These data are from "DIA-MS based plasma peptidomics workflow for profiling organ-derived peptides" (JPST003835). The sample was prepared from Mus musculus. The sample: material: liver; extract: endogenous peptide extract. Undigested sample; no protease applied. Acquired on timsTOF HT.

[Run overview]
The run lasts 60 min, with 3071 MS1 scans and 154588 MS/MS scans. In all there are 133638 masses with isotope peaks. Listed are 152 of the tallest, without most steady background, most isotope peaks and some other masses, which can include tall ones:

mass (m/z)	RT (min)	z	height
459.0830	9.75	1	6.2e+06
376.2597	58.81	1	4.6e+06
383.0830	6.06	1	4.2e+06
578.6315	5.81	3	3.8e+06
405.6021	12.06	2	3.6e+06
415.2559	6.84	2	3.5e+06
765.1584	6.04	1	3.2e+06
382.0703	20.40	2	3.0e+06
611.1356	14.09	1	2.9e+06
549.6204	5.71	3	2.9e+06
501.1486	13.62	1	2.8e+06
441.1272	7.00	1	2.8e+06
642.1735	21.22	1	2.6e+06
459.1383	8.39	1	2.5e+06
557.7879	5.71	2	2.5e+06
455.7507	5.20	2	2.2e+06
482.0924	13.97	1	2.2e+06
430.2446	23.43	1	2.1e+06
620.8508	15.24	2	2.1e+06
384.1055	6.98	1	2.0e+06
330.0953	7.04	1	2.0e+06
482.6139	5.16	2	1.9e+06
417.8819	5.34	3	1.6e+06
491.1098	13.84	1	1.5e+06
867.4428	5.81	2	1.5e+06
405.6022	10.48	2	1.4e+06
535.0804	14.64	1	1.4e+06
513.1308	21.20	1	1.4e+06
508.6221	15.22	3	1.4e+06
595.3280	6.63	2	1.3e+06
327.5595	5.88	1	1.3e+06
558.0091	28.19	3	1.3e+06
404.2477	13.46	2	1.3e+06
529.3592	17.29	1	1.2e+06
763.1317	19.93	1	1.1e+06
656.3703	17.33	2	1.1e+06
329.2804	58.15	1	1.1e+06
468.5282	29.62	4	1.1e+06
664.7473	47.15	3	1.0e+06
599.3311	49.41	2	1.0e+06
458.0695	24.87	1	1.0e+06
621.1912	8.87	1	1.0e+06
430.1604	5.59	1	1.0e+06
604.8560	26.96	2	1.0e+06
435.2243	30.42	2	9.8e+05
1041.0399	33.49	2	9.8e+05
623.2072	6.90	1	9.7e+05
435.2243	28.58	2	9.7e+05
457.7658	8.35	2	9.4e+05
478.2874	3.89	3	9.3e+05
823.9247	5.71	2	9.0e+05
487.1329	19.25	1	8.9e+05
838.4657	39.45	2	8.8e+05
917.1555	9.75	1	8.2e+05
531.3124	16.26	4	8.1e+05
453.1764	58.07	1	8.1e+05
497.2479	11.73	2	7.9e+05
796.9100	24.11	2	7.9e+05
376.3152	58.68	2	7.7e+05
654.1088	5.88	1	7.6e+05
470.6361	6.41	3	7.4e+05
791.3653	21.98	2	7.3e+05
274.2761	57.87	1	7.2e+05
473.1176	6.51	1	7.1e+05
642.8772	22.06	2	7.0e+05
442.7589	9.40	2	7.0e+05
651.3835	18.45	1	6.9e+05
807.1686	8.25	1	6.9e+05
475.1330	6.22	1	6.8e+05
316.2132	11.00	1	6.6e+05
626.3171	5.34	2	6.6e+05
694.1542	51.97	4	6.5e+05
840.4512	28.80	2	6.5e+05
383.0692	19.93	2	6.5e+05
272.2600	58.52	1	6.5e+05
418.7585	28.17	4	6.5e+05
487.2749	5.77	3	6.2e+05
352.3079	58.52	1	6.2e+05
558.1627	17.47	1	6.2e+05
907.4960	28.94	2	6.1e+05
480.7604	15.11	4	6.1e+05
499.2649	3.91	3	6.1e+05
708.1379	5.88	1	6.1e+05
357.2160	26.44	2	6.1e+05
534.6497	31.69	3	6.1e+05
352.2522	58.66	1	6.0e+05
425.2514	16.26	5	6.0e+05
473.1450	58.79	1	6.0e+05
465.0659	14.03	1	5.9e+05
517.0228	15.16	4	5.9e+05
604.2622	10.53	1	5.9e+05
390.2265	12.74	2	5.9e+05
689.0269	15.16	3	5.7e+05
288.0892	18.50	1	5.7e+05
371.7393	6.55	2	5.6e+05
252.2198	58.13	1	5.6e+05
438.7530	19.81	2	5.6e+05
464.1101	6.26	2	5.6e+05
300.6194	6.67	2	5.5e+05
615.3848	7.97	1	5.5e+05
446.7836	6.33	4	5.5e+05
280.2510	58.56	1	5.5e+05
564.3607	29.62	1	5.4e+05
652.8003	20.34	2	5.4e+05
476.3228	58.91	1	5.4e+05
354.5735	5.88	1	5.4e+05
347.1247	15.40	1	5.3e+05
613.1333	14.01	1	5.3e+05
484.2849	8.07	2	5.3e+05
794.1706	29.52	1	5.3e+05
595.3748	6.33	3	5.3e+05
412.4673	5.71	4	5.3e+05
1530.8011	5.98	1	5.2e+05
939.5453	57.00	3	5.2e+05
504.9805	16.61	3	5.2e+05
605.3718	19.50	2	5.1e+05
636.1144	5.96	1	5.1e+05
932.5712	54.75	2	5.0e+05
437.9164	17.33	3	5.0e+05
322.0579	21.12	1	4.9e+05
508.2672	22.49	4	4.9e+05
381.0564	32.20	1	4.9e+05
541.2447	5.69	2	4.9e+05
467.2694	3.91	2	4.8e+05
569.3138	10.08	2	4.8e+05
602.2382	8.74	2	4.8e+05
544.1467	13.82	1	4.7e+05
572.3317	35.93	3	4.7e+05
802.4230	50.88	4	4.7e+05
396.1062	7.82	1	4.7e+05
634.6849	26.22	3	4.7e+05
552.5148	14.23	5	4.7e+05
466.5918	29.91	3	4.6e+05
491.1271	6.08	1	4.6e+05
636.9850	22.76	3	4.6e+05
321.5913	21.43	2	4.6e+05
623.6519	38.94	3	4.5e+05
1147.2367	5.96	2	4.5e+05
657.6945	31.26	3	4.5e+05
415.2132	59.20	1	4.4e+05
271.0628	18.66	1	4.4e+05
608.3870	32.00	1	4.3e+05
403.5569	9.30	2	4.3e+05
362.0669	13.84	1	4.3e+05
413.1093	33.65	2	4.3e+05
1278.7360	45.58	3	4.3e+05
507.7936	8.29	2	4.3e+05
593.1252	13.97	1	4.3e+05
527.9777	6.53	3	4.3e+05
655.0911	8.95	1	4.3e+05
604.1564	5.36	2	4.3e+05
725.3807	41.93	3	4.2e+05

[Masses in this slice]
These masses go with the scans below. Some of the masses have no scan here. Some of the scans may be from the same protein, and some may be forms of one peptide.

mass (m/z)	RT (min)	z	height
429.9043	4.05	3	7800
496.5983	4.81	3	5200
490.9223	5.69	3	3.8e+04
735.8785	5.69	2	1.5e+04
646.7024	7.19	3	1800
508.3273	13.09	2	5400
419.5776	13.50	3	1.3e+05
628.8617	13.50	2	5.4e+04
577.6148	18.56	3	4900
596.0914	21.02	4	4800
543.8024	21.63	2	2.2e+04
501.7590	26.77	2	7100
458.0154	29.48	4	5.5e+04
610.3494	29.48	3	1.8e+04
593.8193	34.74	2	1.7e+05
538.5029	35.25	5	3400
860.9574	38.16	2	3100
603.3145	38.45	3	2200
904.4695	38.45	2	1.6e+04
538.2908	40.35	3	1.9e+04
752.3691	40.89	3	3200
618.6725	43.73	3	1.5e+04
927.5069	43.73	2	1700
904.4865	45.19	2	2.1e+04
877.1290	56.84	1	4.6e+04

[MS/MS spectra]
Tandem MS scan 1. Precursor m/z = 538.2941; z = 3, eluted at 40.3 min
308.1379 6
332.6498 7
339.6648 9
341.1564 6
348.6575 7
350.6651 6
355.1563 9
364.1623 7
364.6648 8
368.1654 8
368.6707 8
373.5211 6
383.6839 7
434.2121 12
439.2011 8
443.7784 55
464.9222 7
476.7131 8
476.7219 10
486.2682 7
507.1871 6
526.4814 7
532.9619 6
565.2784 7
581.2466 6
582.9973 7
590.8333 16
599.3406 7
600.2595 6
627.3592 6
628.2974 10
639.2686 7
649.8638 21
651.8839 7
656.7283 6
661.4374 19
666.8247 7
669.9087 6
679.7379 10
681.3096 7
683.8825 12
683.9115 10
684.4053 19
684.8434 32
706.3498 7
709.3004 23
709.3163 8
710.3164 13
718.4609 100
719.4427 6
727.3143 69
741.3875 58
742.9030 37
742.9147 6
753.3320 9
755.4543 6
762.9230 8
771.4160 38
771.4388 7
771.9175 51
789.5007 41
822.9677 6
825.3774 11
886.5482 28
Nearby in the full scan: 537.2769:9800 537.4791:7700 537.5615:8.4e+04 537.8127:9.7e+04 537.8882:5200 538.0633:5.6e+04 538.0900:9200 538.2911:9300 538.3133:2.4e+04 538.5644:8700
Leading candidate: AGWTHSSPAGFRLLL
Reliability: almost certain, 99%
Runners-up: none found
From: Acyl-coenzyme A diphosphatase NUDT19 (Nudt19, P11930)
Matched peaks: {"b7-H2O++": 355.1563, "b7++": 364.1623, "b9-H2O++": 439.2011, "y8++": 443.7784, "b10++": 476.7131, "y11-NH3++": 590.8333, "y11++": 599.3406, "b12++": 628.2974, "y12++": 649.8638, "y5": 661.4374, "b13++": 684.8434, "b7-H2O": 709.3004, "y6": 718.4609, "b7": 727.3143, "b14++": 741.3875, "y13++": 742.9030, "y14++": 771.4160, "y14++ isotope": 771.9175, "y7": 789.5007, "y8": 886.5482}

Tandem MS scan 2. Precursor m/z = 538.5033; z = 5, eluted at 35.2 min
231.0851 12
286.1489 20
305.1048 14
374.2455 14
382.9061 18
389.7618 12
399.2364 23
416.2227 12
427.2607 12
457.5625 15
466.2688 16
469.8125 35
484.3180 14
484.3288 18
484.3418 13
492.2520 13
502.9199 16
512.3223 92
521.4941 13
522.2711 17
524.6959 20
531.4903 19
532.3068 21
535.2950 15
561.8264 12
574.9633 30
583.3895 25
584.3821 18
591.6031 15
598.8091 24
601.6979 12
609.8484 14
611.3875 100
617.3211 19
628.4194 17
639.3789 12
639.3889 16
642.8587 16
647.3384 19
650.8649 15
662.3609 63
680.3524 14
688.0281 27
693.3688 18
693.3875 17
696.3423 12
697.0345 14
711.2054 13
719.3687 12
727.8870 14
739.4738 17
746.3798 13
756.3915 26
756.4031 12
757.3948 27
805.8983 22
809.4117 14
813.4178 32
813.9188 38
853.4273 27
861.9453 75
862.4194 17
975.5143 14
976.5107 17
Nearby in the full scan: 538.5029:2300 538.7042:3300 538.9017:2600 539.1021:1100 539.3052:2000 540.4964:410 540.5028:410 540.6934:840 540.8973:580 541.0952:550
Leading candidate: [Acetyl]-SRLIVKNLPNGMKEERFRQLFA
Reliability: almost certain, 99%
Runners-up: none found
From: Probable RNA-binding protein 19 (Rbm19, Q8R3C6)
Matched peaks: {"b2": 286.1489, "b3": 399.2364, "b7++": 427.2607, "b4": 512.3223, "y14+++": 574.9633, "a5": 583.3895, "b5": 611.3875, "y10++": 662.3609, "y17+++": 693.3688, "y11-NH3++": 719.3687, "y11++": 727.8870, "b6": 739.4738, "y12++": 756.3915, "y13++": 813.4178, "y13++ isotope": 813.9188, "y14-NH3++": 853.4273, "y14++": 861.9453, "y16++": 975.5143}

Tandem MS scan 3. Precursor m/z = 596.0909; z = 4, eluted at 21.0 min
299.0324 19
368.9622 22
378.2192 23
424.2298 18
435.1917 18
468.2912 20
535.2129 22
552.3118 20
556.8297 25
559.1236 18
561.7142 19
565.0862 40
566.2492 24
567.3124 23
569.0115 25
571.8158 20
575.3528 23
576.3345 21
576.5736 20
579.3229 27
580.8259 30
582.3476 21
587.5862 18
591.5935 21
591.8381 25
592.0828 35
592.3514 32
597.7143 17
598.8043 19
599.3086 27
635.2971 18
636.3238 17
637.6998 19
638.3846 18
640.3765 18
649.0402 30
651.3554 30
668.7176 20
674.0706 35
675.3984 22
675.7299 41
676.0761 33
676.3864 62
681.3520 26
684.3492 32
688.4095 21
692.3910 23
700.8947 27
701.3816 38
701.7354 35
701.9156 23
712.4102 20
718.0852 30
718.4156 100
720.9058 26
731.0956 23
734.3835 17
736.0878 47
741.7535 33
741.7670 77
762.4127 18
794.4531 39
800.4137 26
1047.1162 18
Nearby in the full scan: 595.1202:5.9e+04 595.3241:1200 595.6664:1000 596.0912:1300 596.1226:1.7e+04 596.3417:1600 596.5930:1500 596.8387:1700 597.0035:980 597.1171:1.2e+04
Leading candidate: GTAQIQRLIIAREHIEKYKN
Reliability: highly likely, 90%
Runners-up: none found
From: Medium-chain specific acyl-CoA dehydrogenase, mitochondrial (Acadm, P45952)
Matched peaks: {"y4": 552.3118, "precursor-H2O++++": 591.5935, "precursor-NH3++++": 591.8381, "b6": 599.3086, "y15+++": 637.6998, "y16+++": 675.3984, "y16+++ isotope": 675.7299, "y5": 681.3520, "y11++": 700.8947, "y17+++": 718.0852, "y18+++": 741.7670, "y6": 794.4531}

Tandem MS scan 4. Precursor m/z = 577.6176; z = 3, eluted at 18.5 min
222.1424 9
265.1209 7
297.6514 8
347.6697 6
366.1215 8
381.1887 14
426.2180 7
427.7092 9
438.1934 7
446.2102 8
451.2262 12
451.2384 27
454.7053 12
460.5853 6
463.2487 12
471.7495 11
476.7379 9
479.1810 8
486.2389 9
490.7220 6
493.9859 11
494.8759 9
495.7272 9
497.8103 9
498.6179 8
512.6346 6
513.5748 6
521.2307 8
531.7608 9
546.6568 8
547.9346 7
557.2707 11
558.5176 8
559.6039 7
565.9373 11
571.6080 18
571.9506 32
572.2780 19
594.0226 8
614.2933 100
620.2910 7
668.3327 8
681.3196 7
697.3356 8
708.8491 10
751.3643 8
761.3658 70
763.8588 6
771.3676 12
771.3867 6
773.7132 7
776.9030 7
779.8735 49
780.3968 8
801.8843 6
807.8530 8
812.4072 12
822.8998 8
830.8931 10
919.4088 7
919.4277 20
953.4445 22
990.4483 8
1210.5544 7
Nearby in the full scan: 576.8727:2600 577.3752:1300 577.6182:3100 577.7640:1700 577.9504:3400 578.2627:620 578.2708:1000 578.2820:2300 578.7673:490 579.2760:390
Leading candidate: ATGPRQSNGTFYEFR
Reliability: highly likely, 90%
Runners-up: none found
From: Protein NipSnap homolog 3B (Nipsnap3b, Q9CQE1)
Matched peaks: {"b6-NH3++": 297.6514, "y5++": 381.1887, "b9-H2O++": 426.2180, "y3": 451.2262, "b10-H2O++": 476.7379, "int. RQSN": 486.2389, "precursor-H2O+++": 571.6080, "y4": 614.2933, "b7-NH3": 681.3196, "y12++": 751.3643, "y5": 761.3658, "y13-NH3++": 771.3676, "y13++": 779.8735, "b8": 812.4072, "y7": 919.4277, "b10-NH3": 953.4445}

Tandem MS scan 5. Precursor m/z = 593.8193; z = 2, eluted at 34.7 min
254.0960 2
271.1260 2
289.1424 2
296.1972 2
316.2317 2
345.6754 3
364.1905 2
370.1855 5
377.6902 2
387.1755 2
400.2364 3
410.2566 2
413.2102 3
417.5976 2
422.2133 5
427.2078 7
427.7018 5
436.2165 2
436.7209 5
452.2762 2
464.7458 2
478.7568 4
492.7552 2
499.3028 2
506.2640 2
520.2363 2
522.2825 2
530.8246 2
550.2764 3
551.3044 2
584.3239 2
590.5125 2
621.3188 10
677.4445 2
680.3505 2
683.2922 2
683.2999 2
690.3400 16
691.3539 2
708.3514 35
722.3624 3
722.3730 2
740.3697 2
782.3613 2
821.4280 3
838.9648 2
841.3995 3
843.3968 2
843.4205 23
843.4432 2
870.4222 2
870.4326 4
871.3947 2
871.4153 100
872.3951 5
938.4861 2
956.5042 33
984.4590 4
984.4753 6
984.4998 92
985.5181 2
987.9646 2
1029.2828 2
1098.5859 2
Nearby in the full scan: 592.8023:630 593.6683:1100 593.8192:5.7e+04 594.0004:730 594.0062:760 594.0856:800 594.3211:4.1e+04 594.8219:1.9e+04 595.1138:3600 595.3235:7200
Leading candidate: MRYVASYLLA
Reliability: almost certain, 99%
Runners-up: none found
From: Large ribosomal subunit protein P2 (Rplp2, P99027)
Matched peaks: {"b2-NH3": 271.1260, "b6-H2O++": 345.6754, "int. SYL": 364.1905, "b7-H2O++": 427.2078, "b7-NH3++": 427.7018, "b8++": 492.7552, "b4": 550.2764, "b5": 621.3188, "b6-H2O": 690.3400, "b6": 708.3514, "a7": 843.4205, "b7": 871.4153, "a8": 956.5042, "b8": 984.4998}

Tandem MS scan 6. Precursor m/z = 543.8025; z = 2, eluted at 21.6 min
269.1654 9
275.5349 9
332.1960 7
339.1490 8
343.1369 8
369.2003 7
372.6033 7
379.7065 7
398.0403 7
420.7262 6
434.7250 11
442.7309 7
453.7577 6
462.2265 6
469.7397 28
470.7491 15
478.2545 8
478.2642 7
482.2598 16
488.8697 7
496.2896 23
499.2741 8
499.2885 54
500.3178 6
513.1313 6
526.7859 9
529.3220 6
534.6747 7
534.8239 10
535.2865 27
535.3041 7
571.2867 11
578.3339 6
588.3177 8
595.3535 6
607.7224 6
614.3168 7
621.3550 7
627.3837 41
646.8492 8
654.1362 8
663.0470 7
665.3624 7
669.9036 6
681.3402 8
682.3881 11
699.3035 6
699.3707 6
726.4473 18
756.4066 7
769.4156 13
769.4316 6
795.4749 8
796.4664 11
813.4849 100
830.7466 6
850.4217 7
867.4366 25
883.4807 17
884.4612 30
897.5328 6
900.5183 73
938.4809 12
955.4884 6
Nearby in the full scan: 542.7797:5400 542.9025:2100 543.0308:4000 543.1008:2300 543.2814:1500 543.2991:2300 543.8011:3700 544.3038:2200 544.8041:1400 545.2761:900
Leading candidate: WSSVKPAQAL
Reliability: almost certain, 99%
Runners-up: none found
From: Retinol dehydrogenase 7 (Rdh7, O88451)
Matched peaks: {"b3-H2O": 343.1369, "b8++": 442.7309, "b9-NH3++": 469.7397, "b9++": 478.2545, "y5-NH3": 482.2598, "y5": 499.2885, "precursor-NH3++": 535.2865, "b5-NH3": 571.2867, "b5": 588.3177, "y6": 627.3837, "y7": 726.4473, "b7": 756.4066, "y8-H2O": 795.4749, "y8-NH3": 796.4664, "y8": 813.4849, "b8-NH3": 867.4366, "y9-NH3": 883.4807, "b8": 884.4612, "y9": 900.5183, "b9-NH3": 938.4809}

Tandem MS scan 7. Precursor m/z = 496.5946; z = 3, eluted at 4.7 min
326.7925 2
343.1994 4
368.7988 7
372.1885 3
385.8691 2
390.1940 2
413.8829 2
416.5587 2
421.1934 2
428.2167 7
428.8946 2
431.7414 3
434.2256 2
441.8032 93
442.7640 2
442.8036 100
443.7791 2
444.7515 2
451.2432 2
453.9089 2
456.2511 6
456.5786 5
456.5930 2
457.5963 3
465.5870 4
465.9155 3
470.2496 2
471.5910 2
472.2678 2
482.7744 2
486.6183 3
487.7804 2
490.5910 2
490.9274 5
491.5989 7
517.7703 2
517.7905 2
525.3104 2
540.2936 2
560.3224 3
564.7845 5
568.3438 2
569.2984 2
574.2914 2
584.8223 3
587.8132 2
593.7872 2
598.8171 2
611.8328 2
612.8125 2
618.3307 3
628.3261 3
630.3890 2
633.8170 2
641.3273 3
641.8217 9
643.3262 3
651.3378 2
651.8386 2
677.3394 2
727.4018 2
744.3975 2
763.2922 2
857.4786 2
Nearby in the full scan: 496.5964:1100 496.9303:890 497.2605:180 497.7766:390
Leading candidate: QHSKAAHKQEPGLG
Reliability: about even, 60%
Runners-up: other, about even, 40%
From: Medium-chain specific acyl-CoA dehydrogenase, mitochondrial (Acadm, P45952), if the peptide is right
Matched peaks: {"y4": 343.1994, "b7-NH3++": 372.1885, "b8++": 444.7515, "y13+++": 453.9089, "precursor-H2O+++": 490.5910, "precursor-NH3+++": 490.9274, "b10-NH3++": 564.7845, "y12++": 611.8328, "b11-H2O++": 612.8125, "b12-H2O++": 641.3273, "b12-NH3++": 641.8217}

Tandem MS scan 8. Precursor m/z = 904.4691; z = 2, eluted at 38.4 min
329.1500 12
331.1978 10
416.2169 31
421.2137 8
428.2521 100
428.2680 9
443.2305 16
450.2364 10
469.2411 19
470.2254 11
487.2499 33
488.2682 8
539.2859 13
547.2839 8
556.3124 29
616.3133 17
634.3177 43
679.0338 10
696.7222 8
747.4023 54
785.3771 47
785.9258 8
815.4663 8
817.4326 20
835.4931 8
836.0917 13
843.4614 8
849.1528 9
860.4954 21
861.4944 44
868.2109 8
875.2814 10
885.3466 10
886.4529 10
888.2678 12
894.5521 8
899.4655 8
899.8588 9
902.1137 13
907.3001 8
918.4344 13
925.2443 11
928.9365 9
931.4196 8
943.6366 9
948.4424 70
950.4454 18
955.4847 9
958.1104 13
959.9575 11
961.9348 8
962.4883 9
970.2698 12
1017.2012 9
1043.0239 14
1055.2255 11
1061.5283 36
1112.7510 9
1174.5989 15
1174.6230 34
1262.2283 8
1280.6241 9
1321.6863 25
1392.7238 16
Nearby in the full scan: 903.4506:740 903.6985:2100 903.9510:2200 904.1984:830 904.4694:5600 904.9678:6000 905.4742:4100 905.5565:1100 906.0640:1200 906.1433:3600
Leading candidate: SSQLAFLLYNDQPPKS
Reliability: almost certain, 99%
Runners-up: none found
From: Deoxyribonuclease-2-alpha (Dnase2, P56542)
Matched peaks: {"y3": 331.1978, "b4": 416.2169, "y4": 428.2521, "b5-H2O": 469.2411, "b5-NH3": 470.2254, "b5": 487.2499, "y5-NH3": 539.2859, "y5": 556.3124, "b6-H2O": 616.3133, "b6": 634.3177, "b7": 747.4023, "y7": 785.3771, "y14++": 817.4326, "b8-NH3": 843.4614, "b8": 860.4954, "y8-NH3": 931.4196, "y8": 948.4424, "y9": 1061.5283, "y10": 1174.5989, "y11": 1321.6863, "y12": 1392.7238}

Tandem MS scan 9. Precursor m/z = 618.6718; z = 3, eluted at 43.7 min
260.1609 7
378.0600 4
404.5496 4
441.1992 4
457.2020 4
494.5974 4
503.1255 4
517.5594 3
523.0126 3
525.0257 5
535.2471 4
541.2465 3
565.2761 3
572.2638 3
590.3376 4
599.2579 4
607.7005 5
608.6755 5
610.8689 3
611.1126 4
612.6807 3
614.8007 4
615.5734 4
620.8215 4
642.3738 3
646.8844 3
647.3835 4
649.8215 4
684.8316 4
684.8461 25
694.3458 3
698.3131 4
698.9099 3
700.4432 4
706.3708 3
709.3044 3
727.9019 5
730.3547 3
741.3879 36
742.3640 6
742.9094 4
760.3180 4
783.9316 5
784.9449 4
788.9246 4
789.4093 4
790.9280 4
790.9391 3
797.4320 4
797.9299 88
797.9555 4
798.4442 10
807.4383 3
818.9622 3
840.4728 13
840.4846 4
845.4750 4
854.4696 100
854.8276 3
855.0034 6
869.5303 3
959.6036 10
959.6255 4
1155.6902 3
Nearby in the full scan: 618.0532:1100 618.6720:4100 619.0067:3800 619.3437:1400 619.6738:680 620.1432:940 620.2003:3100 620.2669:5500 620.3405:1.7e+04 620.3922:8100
Against scan 1, this peptide measures about 241.13 Da heavier. The peaks in common include that scan's b13++ and b14++. Moved by the same mass: scan 1's y6 to 959.6036 (y8 here).
Leading candidate: AGWTHSSPAGFRLLLLQ
Reliability: highly likely, 90%
Runners-up: none found
From: Acyl-coenzyme A diphosphatase NUDT19 (Nudt19, P11930)
Matched peaks: {"y2": 260.1609, "b5-H2O": 535.2471, "b11-H2O++": 541.2465, "y12-H2O++": 642.3738, "b13++": 684.8461, "b7-H2O": 709.3044, "b14++": 741.3879, "b15-H2O++": 788.9246, "b15-NH3++": 789.4093, "b15++": 797.9299, "b16++": 854.4696, "y8": 959.6036}

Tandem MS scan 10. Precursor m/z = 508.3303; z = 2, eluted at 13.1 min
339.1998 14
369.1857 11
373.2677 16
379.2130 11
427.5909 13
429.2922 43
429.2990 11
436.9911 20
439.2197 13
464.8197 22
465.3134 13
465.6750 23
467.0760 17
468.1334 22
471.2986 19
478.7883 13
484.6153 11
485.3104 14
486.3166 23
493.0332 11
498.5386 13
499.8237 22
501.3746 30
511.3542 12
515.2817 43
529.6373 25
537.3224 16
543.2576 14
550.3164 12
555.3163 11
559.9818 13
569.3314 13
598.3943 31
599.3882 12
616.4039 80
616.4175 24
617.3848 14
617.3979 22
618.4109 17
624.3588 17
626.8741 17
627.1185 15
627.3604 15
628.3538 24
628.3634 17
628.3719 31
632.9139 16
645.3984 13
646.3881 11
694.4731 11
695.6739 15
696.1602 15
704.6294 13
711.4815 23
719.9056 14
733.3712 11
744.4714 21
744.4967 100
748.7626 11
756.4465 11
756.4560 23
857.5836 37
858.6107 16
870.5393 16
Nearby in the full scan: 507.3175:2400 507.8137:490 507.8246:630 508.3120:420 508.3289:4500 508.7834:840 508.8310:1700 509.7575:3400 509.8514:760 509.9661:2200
Leading candidate: SALKDLKIK
Reliability: almost certain, 99%
Runners-up: none found
From: Actin-related protein 2/3 complex subunit 1B (Arpc1b, Q9WV32)
Matched peaks: {"y7++": 429.2922, "y8++": 464.8197, "int. KDLK": 485.3104, "precursor-NH3++": 499.8237, "y4": 501.3746, "b5": 515.2817, "y5-H2O": 598.3943, "y5-NH3": 599.3882, "y5": 616.4039, "b6": 628.3634, "y6": 744.4967, "b7": 756.4560, "y7": 857.5836}

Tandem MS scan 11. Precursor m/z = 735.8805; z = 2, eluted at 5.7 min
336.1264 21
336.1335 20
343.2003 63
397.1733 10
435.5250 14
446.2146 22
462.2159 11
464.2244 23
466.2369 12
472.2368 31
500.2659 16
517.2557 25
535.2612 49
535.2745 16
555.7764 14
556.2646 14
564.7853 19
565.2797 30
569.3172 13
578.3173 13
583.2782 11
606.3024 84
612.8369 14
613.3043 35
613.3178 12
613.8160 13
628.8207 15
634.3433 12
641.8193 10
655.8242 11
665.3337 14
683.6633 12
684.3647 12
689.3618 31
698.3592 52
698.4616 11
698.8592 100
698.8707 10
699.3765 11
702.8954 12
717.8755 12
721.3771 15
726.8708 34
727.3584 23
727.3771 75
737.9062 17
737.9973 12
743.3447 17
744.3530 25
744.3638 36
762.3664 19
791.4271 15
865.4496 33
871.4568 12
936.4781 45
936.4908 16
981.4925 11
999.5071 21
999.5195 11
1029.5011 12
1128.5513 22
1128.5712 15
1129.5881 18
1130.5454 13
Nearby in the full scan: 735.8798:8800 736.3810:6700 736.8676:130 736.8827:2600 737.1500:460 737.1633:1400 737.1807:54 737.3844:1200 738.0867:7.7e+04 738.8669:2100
Leading candidate: [Gln->pyro-Glu]-QHSKAAHKQEPGLG
Reliability: almost certain, 99%
Runners-up: none found
From: Medium-chain specific acyl-CoA dehydrogenase, mitochondrial (Acadm, P45952)
Matched peaks: {"b3": 336.1335, "y4": 343.2003, "b4-H2O": 446.2146, "b4": 464.2244, "y5": 472.2368, "b9++": 500.2659, "b5-H2O": 517.2557, "b5": 535.2612, "b10-H2O++": 555.7764, "b10-NH3++": 556.2646, "b10++": 564.7853, "y6-NH3": 583.2782, "b6": 606.3024, "b11++": 613.3043, "b12++": 641.8193, "b13-H2O++": 689.3618, "b13++": 698.3592, "precursor-H2O++": 726.8708, "precursor-NH3++": 727.3584, "b7": 743.3447, "y8": 865.4496, "b8": 871.4568, "y9": 936.4908, "b9-H2O": 981.4925, "b9": 999.5071, "b10": 1128.5513}

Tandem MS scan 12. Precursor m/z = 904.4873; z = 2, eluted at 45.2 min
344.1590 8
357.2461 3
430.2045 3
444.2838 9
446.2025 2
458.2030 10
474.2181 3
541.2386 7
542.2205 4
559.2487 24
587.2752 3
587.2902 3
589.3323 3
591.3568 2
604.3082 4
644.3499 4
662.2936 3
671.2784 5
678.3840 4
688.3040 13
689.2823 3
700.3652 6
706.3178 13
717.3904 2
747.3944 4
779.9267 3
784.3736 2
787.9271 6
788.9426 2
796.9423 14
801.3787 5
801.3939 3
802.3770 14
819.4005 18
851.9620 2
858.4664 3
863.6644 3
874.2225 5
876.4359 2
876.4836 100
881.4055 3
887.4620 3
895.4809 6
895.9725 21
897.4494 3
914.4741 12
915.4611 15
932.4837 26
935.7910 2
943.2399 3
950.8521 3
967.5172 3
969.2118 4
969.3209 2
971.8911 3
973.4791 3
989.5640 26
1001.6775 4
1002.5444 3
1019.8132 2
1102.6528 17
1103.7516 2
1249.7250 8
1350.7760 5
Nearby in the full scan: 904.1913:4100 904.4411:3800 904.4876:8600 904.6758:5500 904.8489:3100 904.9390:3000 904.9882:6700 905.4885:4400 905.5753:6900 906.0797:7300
Leading candidate: SQQNTFLIPTSFSPLK
Reliability: almost certain, 99%
Runners-up: none found
From: Protein NipSnap homolog 3B (Nipsnap3b, Q9CQE1)
Matched peaks: {"b3": 344.1590, "y3": 357.2461, "a4": 430.2045, "y4": 444.2838, "b4": 458.2030, "b5-H2O": 541.2386, "b5-NH3": 542.2205, "b5": 559.2487, "y5": 591.3568, "y6": 678.3840, "b6-H2O": 688.3040, "b6-NH3": 689.2823, "b6": 706.3178, "y14-H2O++": 787.9271, "y14++": 796.9423, "b7-H2O": 801.3939, "b7-NH3": 802.3770, "b7": 819.4005, "y15-H2O++": 851.9620, "y8-H2O": 858.4664, "y8": 876.4836, "precursor-H2O++": 895.4809, "precursor-NH3++": 895.9725, "b8-H2O": 914.4741, "b8-NH3": 915.4611, "b8": 932.4837, "y9": 989.5640, "y10": 1102.6528, "y11": 1249.7250, "y12": 1350.7760}

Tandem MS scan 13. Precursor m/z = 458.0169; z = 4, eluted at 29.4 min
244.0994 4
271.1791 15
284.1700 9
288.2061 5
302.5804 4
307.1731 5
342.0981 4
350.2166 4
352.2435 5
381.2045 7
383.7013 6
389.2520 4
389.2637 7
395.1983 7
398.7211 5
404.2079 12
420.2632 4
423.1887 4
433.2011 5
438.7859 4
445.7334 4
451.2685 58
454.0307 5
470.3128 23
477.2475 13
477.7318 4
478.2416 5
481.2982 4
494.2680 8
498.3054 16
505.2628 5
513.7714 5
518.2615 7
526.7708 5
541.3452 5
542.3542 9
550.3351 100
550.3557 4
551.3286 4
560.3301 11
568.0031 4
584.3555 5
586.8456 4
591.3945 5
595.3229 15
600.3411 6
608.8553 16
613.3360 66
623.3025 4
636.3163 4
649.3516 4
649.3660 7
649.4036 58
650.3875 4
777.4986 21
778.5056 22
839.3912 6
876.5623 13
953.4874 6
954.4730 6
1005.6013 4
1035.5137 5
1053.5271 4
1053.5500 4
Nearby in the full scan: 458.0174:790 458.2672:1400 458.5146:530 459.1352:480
Leading candidate: RAKPPRAVDGATTRPVH
Reliability: highly likely, 90%
Runners-up: none found
From: Uncharacterized protein (9430077A04Rik, Q8BS71)
Matched peaks: {"b10+++": 350.2166, "b7++": 389.2520, "b8++": 438.7859, "y9++": 477.2475, "y10-NH3++": 518.2615, "y10++": 526.7708, "b5": 550.3557, "b11-H2O++": 551.3286, "b11++": 560.3301, "b7": 777.4986, "b7 isotope": 778.5056, "b8": 876.5623, "y9": 953.4874, "y10-NH3": 1035.5137}

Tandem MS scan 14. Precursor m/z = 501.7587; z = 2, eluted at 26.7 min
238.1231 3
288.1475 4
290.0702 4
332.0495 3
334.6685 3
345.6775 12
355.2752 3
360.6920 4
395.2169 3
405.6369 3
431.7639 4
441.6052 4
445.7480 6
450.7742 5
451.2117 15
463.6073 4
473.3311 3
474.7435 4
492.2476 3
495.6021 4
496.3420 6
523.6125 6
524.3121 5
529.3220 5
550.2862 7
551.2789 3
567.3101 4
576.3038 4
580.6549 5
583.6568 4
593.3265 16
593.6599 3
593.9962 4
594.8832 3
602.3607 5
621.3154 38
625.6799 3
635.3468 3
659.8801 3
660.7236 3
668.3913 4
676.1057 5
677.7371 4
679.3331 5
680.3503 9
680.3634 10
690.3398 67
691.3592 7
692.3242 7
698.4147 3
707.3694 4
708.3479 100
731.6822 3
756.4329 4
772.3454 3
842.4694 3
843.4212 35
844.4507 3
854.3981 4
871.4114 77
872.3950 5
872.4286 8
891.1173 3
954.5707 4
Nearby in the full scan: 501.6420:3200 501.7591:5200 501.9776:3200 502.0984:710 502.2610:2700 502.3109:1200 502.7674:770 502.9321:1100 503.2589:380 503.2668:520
Compared with scan 5, the neutral mass is about 184.12 Da lighter. Recurring here: that scan's b5, b6 and b7.
Leading candidate: MRYVASYL
Reliability: almost certain, 99%
Runners-up: none found
From: Large ribosomal subunit protein P2 (Rplp2, P99027)
Matched peaks: {"b2": 288.1475, "b3": 451.2117, "b5": 621.3154, "a6": 680.3503, "b6-H2O": 690.3398, "b6": 708.3479, "a7": 843.4212, "b7": 871.4114}

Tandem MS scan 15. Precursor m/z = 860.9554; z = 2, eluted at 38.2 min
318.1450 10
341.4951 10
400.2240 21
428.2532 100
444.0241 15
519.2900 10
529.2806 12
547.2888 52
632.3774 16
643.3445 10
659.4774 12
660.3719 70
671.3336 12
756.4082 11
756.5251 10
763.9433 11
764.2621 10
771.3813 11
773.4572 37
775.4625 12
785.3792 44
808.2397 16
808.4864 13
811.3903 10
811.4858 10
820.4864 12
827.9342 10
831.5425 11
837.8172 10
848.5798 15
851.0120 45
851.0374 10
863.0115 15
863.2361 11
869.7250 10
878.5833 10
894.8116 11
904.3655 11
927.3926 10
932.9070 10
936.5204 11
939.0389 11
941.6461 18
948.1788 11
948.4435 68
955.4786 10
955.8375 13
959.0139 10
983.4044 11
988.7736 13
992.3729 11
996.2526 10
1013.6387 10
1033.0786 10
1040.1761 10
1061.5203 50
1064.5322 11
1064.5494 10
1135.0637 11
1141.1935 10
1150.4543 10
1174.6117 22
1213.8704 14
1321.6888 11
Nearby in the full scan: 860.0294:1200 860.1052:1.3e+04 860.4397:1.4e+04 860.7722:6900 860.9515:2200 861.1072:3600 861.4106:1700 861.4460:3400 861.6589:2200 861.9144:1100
Compared with scan 8, the neutral mass is about 87.03 Da lighter. The peaks in common include scan 8's y4, y7, y8, y9, y10 and y11. Moved by the same mass: scan 8's b5 to 400.2240 (b4 here), b6 to 547.2888 (b5 here), b7 to 660.3719 (b6 here), b8 to 773.4572 (b7 here).
Leading candidate: SQLAFLLYNDQPPKS
Reliability: almost certain, 99%
Runners-up: none found
From: Deoxyribonuclease-2-alpha (Dnase2, P56542)
Matched peaks: {"b4": 400.2240, "y4": 428.2532, "a5": 519.2900, "b5-H2O": 529.2806, "b5": 547.2888, "a6": 632.3774, "b6-NH3": 643.3445, "b6": 660.3719, "y6": 671.3336, "b7": 773.4572, "y7": 785.3792, "b8": 936.5204, "y8": 948.4435, "y9": 1061.5203, "y10": 1174.6117, "y11": 1321.6888}

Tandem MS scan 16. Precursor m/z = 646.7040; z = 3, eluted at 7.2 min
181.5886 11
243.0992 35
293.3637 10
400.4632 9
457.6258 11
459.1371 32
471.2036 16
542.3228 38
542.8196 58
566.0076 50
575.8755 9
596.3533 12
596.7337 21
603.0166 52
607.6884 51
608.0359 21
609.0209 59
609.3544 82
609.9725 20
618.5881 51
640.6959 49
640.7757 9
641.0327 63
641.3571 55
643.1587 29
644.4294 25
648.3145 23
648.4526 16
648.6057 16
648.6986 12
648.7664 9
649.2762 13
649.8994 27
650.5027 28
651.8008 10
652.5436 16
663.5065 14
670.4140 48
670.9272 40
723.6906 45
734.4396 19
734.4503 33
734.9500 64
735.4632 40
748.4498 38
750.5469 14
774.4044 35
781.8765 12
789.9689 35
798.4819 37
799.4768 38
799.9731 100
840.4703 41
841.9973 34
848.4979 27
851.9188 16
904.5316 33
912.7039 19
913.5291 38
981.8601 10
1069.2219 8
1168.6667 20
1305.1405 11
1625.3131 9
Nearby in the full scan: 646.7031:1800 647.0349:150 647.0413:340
Leading candidate: [Acetyl]-AEVEQKKKRTFRKFT
Reliability: highly likely, 90%
Runners-up: none found
From: Small ribosomal subunit protein uS19 (Rps15, P62843)
Matched peaks: {"b2": 243.0992, "b4": 471.2036, "y8++": 542.3228, "precursor-H2O+++": 640.6959, "precursor-NH3+++": 641.0327, "y10++": 670.4140, "y11++": 734.4503, "y12-H2O++": 789.9689, "y13++": 848.4979}

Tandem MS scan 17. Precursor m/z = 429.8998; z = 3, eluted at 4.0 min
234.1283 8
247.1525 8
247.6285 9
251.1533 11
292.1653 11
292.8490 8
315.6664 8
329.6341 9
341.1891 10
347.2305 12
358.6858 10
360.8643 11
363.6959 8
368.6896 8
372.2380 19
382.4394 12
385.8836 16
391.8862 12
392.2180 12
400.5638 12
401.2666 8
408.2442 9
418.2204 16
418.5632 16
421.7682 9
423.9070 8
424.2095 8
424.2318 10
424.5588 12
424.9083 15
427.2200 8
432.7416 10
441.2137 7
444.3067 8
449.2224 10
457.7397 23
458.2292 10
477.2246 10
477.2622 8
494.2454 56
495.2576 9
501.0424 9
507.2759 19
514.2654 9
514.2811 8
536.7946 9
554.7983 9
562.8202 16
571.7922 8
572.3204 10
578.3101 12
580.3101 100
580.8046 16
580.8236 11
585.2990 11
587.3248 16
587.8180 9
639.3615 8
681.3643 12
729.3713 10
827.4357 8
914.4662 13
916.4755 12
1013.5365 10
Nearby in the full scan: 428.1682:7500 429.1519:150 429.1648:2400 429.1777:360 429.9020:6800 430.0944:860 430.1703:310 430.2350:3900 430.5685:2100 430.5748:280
Leading candidate: AREHIEKYKN
Reliability: almost certain, 99%
Runners-up: none found
From: Medium-chain specific acyl-CoA dehydrogenase, mitochondrial (Acadm, P45952)
Matched peaks: {"b4++": 247.6285, "b6++": 368.6896, "b7-NH3++": 424.2318, "b7++": 432.7416, "y7-NH3++": 457.7397, "b4-NH3": 477.2246, "b4": 494.2454, "b8++": 514.2654, "b9++": 578.3101, "y5": 681.3643, "y7-NH3": 914.4662}

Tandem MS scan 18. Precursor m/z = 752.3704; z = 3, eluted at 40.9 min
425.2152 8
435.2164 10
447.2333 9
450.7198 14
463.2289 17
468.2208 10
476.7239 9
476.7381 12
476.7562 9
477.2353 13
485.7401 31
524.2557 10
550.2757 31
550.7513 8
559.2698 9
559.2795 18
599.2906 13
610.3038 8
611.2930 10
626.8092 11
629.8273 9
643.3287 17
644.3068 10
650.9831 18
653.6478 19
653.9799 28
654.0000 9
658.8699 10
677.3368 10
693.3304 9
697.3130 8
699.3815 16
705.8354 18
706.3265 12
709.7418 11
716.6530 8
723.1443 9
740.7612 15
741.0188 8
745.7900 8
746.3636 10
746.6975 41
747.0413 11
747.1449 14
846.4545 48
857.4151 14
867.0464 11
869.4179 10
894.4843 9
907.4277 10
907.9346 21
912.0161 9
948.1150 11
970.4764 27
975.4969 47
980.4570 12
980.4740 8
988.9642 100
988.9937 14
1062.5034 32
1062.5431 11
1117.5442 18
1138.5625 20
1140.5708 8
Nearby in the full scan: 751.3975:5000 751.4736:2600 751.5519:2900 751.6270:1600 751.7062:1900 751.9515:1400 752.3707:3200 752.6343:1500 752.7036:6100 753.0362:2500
Compared with scan 4, this peptide measures about 524.26 Da heavier. Shifted by that mass, divided by the ion's charge: scan 4's y3 to 975.4969 (y7 here), y4 to 1138.5625 (y8 here), y5++ to 643.3287 (y9++ here).
Leading candidate: ATGPRQSNGTFYEFRTYFL
Reliability: almost certain, 99%
Runners-up: none found
From: Protein NipSnap homolog 3B (Nipsnap3b, Q9CQE1)
Matched peaks: {"b9++": 435.2164, "b10-H2O++": 476.7381, "b10-H2O++ isotope": 477.2353, "b10++": 485.7401, "b11-H2O++": 550.2757, "b11++": 559.2698, "y9++": 643.3287, "y5": 699.3815, "precursor-H2O+++": 746.3636, "precursor-NH3+++": 746.6975, "y6": 846.4545, "b9": 869.4179, "b16++": 907.4277, "b16++ isotope": 907.9346, "b10": 970.4764, "y7": 975.4969, "b17-NH3++": 980.4570, "b17++": 988.9642, "b18++": 1062.5034, "b11": 1117.5442, "y8": 1138.5625}

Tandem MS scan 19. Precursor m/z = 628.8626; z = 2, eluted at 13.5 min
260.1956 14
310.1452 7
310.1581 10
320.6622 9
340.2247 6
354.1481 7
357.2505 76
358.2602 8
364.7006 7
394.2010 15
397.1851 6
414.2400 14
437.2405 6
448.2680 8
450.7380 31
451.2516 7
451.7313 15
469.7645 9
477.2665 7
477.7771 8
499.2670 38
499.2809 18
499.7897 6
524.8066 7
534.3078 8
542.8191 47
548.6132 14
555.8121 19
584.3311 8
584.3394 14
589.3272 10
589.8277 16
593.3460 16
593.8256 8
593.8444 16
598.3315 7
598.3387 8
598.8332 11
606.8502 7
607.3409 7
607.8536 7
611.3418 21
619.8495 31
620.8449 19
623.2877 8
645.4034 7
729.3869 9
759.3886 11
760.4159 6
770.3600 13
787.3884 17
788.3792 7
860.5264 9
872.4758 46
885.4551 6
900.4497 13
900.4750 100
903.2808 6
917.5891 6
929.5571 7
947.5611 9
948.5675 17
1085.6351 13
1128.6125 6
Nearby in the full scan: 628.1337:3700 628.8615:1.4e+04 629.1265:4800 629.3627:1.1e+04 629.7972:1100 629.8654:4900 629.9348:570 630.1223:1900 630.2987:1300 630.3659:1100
Leading candidate: ATHSSRFIPLK
Reliability: almost certain, 99%
Runners-up: none found
From: Small ribosomal subunit protein uS19 (Rps15, P62843)
Matched peaks: {"y2": 260.1956, "b3": 310.1452, "b6++": 320.6622, "y3-NH3": 340.2247, "y3": 357.2505, "b7++": 394.2010, "b4": 397.1851, "b8++": 450.7380, "b9++": 499.2670, "y9-NH3++": 534.3078, "y9++": 542.8191, "b10++": 555.8121, "y10-H2O++": 584.3394, "y10++": 593.3460, "y10++ isotope": 593.8444, "precursor-H2O++": 619.8495, "b6-NH3": 623.2877, "a7": 759.3886, "b7-NH3": 770.3600, "b7": 787.3884, "y7": 860.5264, "a8": 872.4758, "b8": 900.4750, "y8-H2O": 929.5571, "y8": 947.5611}

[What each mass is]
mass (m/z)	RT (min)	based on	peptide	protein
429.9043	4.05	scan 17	AREHIEKYKN	Acadm
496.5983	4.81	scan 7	QHSKAAHKQEPGLG (uncertain)	Acadm, if the peptide is right
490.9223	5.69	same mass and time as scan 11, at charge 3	[Gln->pyro-Glu]-QHSKAAHKQEPGLG	Acadm
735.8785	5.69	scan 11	[Gln->pyro-Glu]-QHSKAAHKQEPGLG	Acadm
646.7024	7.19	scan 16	[Acetyl]-AEVEQKKKRTFRKFT	Rps15
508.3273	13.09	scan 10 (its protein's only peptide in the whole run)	SALKDLKIK	Arpc1b (rests on one peptide)
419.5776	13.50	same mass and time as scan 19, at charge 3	ATHSSRFIPLK	Rps15
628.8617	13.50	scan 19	ATHSSRFIPLK	Rps15
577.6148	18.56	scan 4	ATGPRQSNGTFYEFR	Nipsnap3b
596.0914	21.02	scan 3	GTAQIQRLIIAREHIEKYKN	Acadm
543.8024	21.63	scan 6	WSSVKPAQAL	Rdh7
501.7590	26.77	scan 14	MRYVASYL	Rplp2
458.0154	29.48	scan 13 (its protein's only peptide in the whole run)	RAKPPRAVDGATTRPVH	Uncharacterized protein (Q8BS71) (rests on one peptide)
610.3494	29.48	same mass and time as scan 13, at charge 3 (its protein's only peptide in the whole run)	RAKPPRAVDGATTRPVH	Uncharacterized protein (Q8BS71) (rests on one peptide)
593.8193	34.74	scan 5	MRYVASYLLA	Rplp2
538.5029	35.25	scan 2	[Acetyl]-SRLIVKNLPNGMKEERFRQLFA	Rbm19
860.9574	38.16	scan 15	SQLAFLLYNDQPPKS	Dnase2
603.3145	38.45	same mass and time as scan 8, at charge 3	SSQLAFLLYNDQPPKS	Dnase2
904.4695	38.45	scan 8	SSQLAFLLYNDQPPKS	Dnase2
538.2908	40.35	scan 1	AGWTHSSPAGFRLLL	Nudt19
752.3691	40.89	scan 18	ATGPRQSNGTFYEFRTYFL	Nipsnap3b
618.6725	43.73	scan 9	AGWTHSSPAGFRLLLLQ	Nudt19
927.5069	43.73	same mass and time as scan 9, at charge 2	AGWTHSSPAGFRLLLLQ	Nudt19
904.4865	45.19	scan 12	SQQNTFLIPTSFSPLK	Nipsnap3b
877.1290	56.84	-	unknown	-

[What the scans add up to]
- Scans 1 and 9: 2 peptides of Acyl-coenzyme A diphosphatase NUDT19 (Nudt19, P11930). These scans cover residues 17-33 of its 357 residues.
- Scans 3, 11 and 17: 3 peptides of Medium-chain specific acyl-CoA dehydrogenase, mitochondrial (Acadm, P45952). These scans cover residues 23-36 and 402-421 of its 421 residues. Scan 7 may belong here too.
- Scans 4, 12 and 18: 3 peptides of Protein NipSnap homolog 3B (Nipsnap3b, Q9CQE1). These scans cover residues 26-44 and 232-247 of its 247 residues.
- Scans 5 and 14: 2 peptides of Large ribosomal subunit protein P2 (Rplp2, P99027). These scans cover residues 1-10 of its 115 residues.
- Scans 8 and 15: 2 peptides of Deoxyribonuclease-2-alpha (Dnase2, P56542). These scans cover residues 89-104 of its 353 residues.
- Scans 16 and 19: 2 peptides of Small ribosomal subunit protein uS19 (Rps15, P62843). These scans cover residues 2-16 and 135-145 of its 145 residues.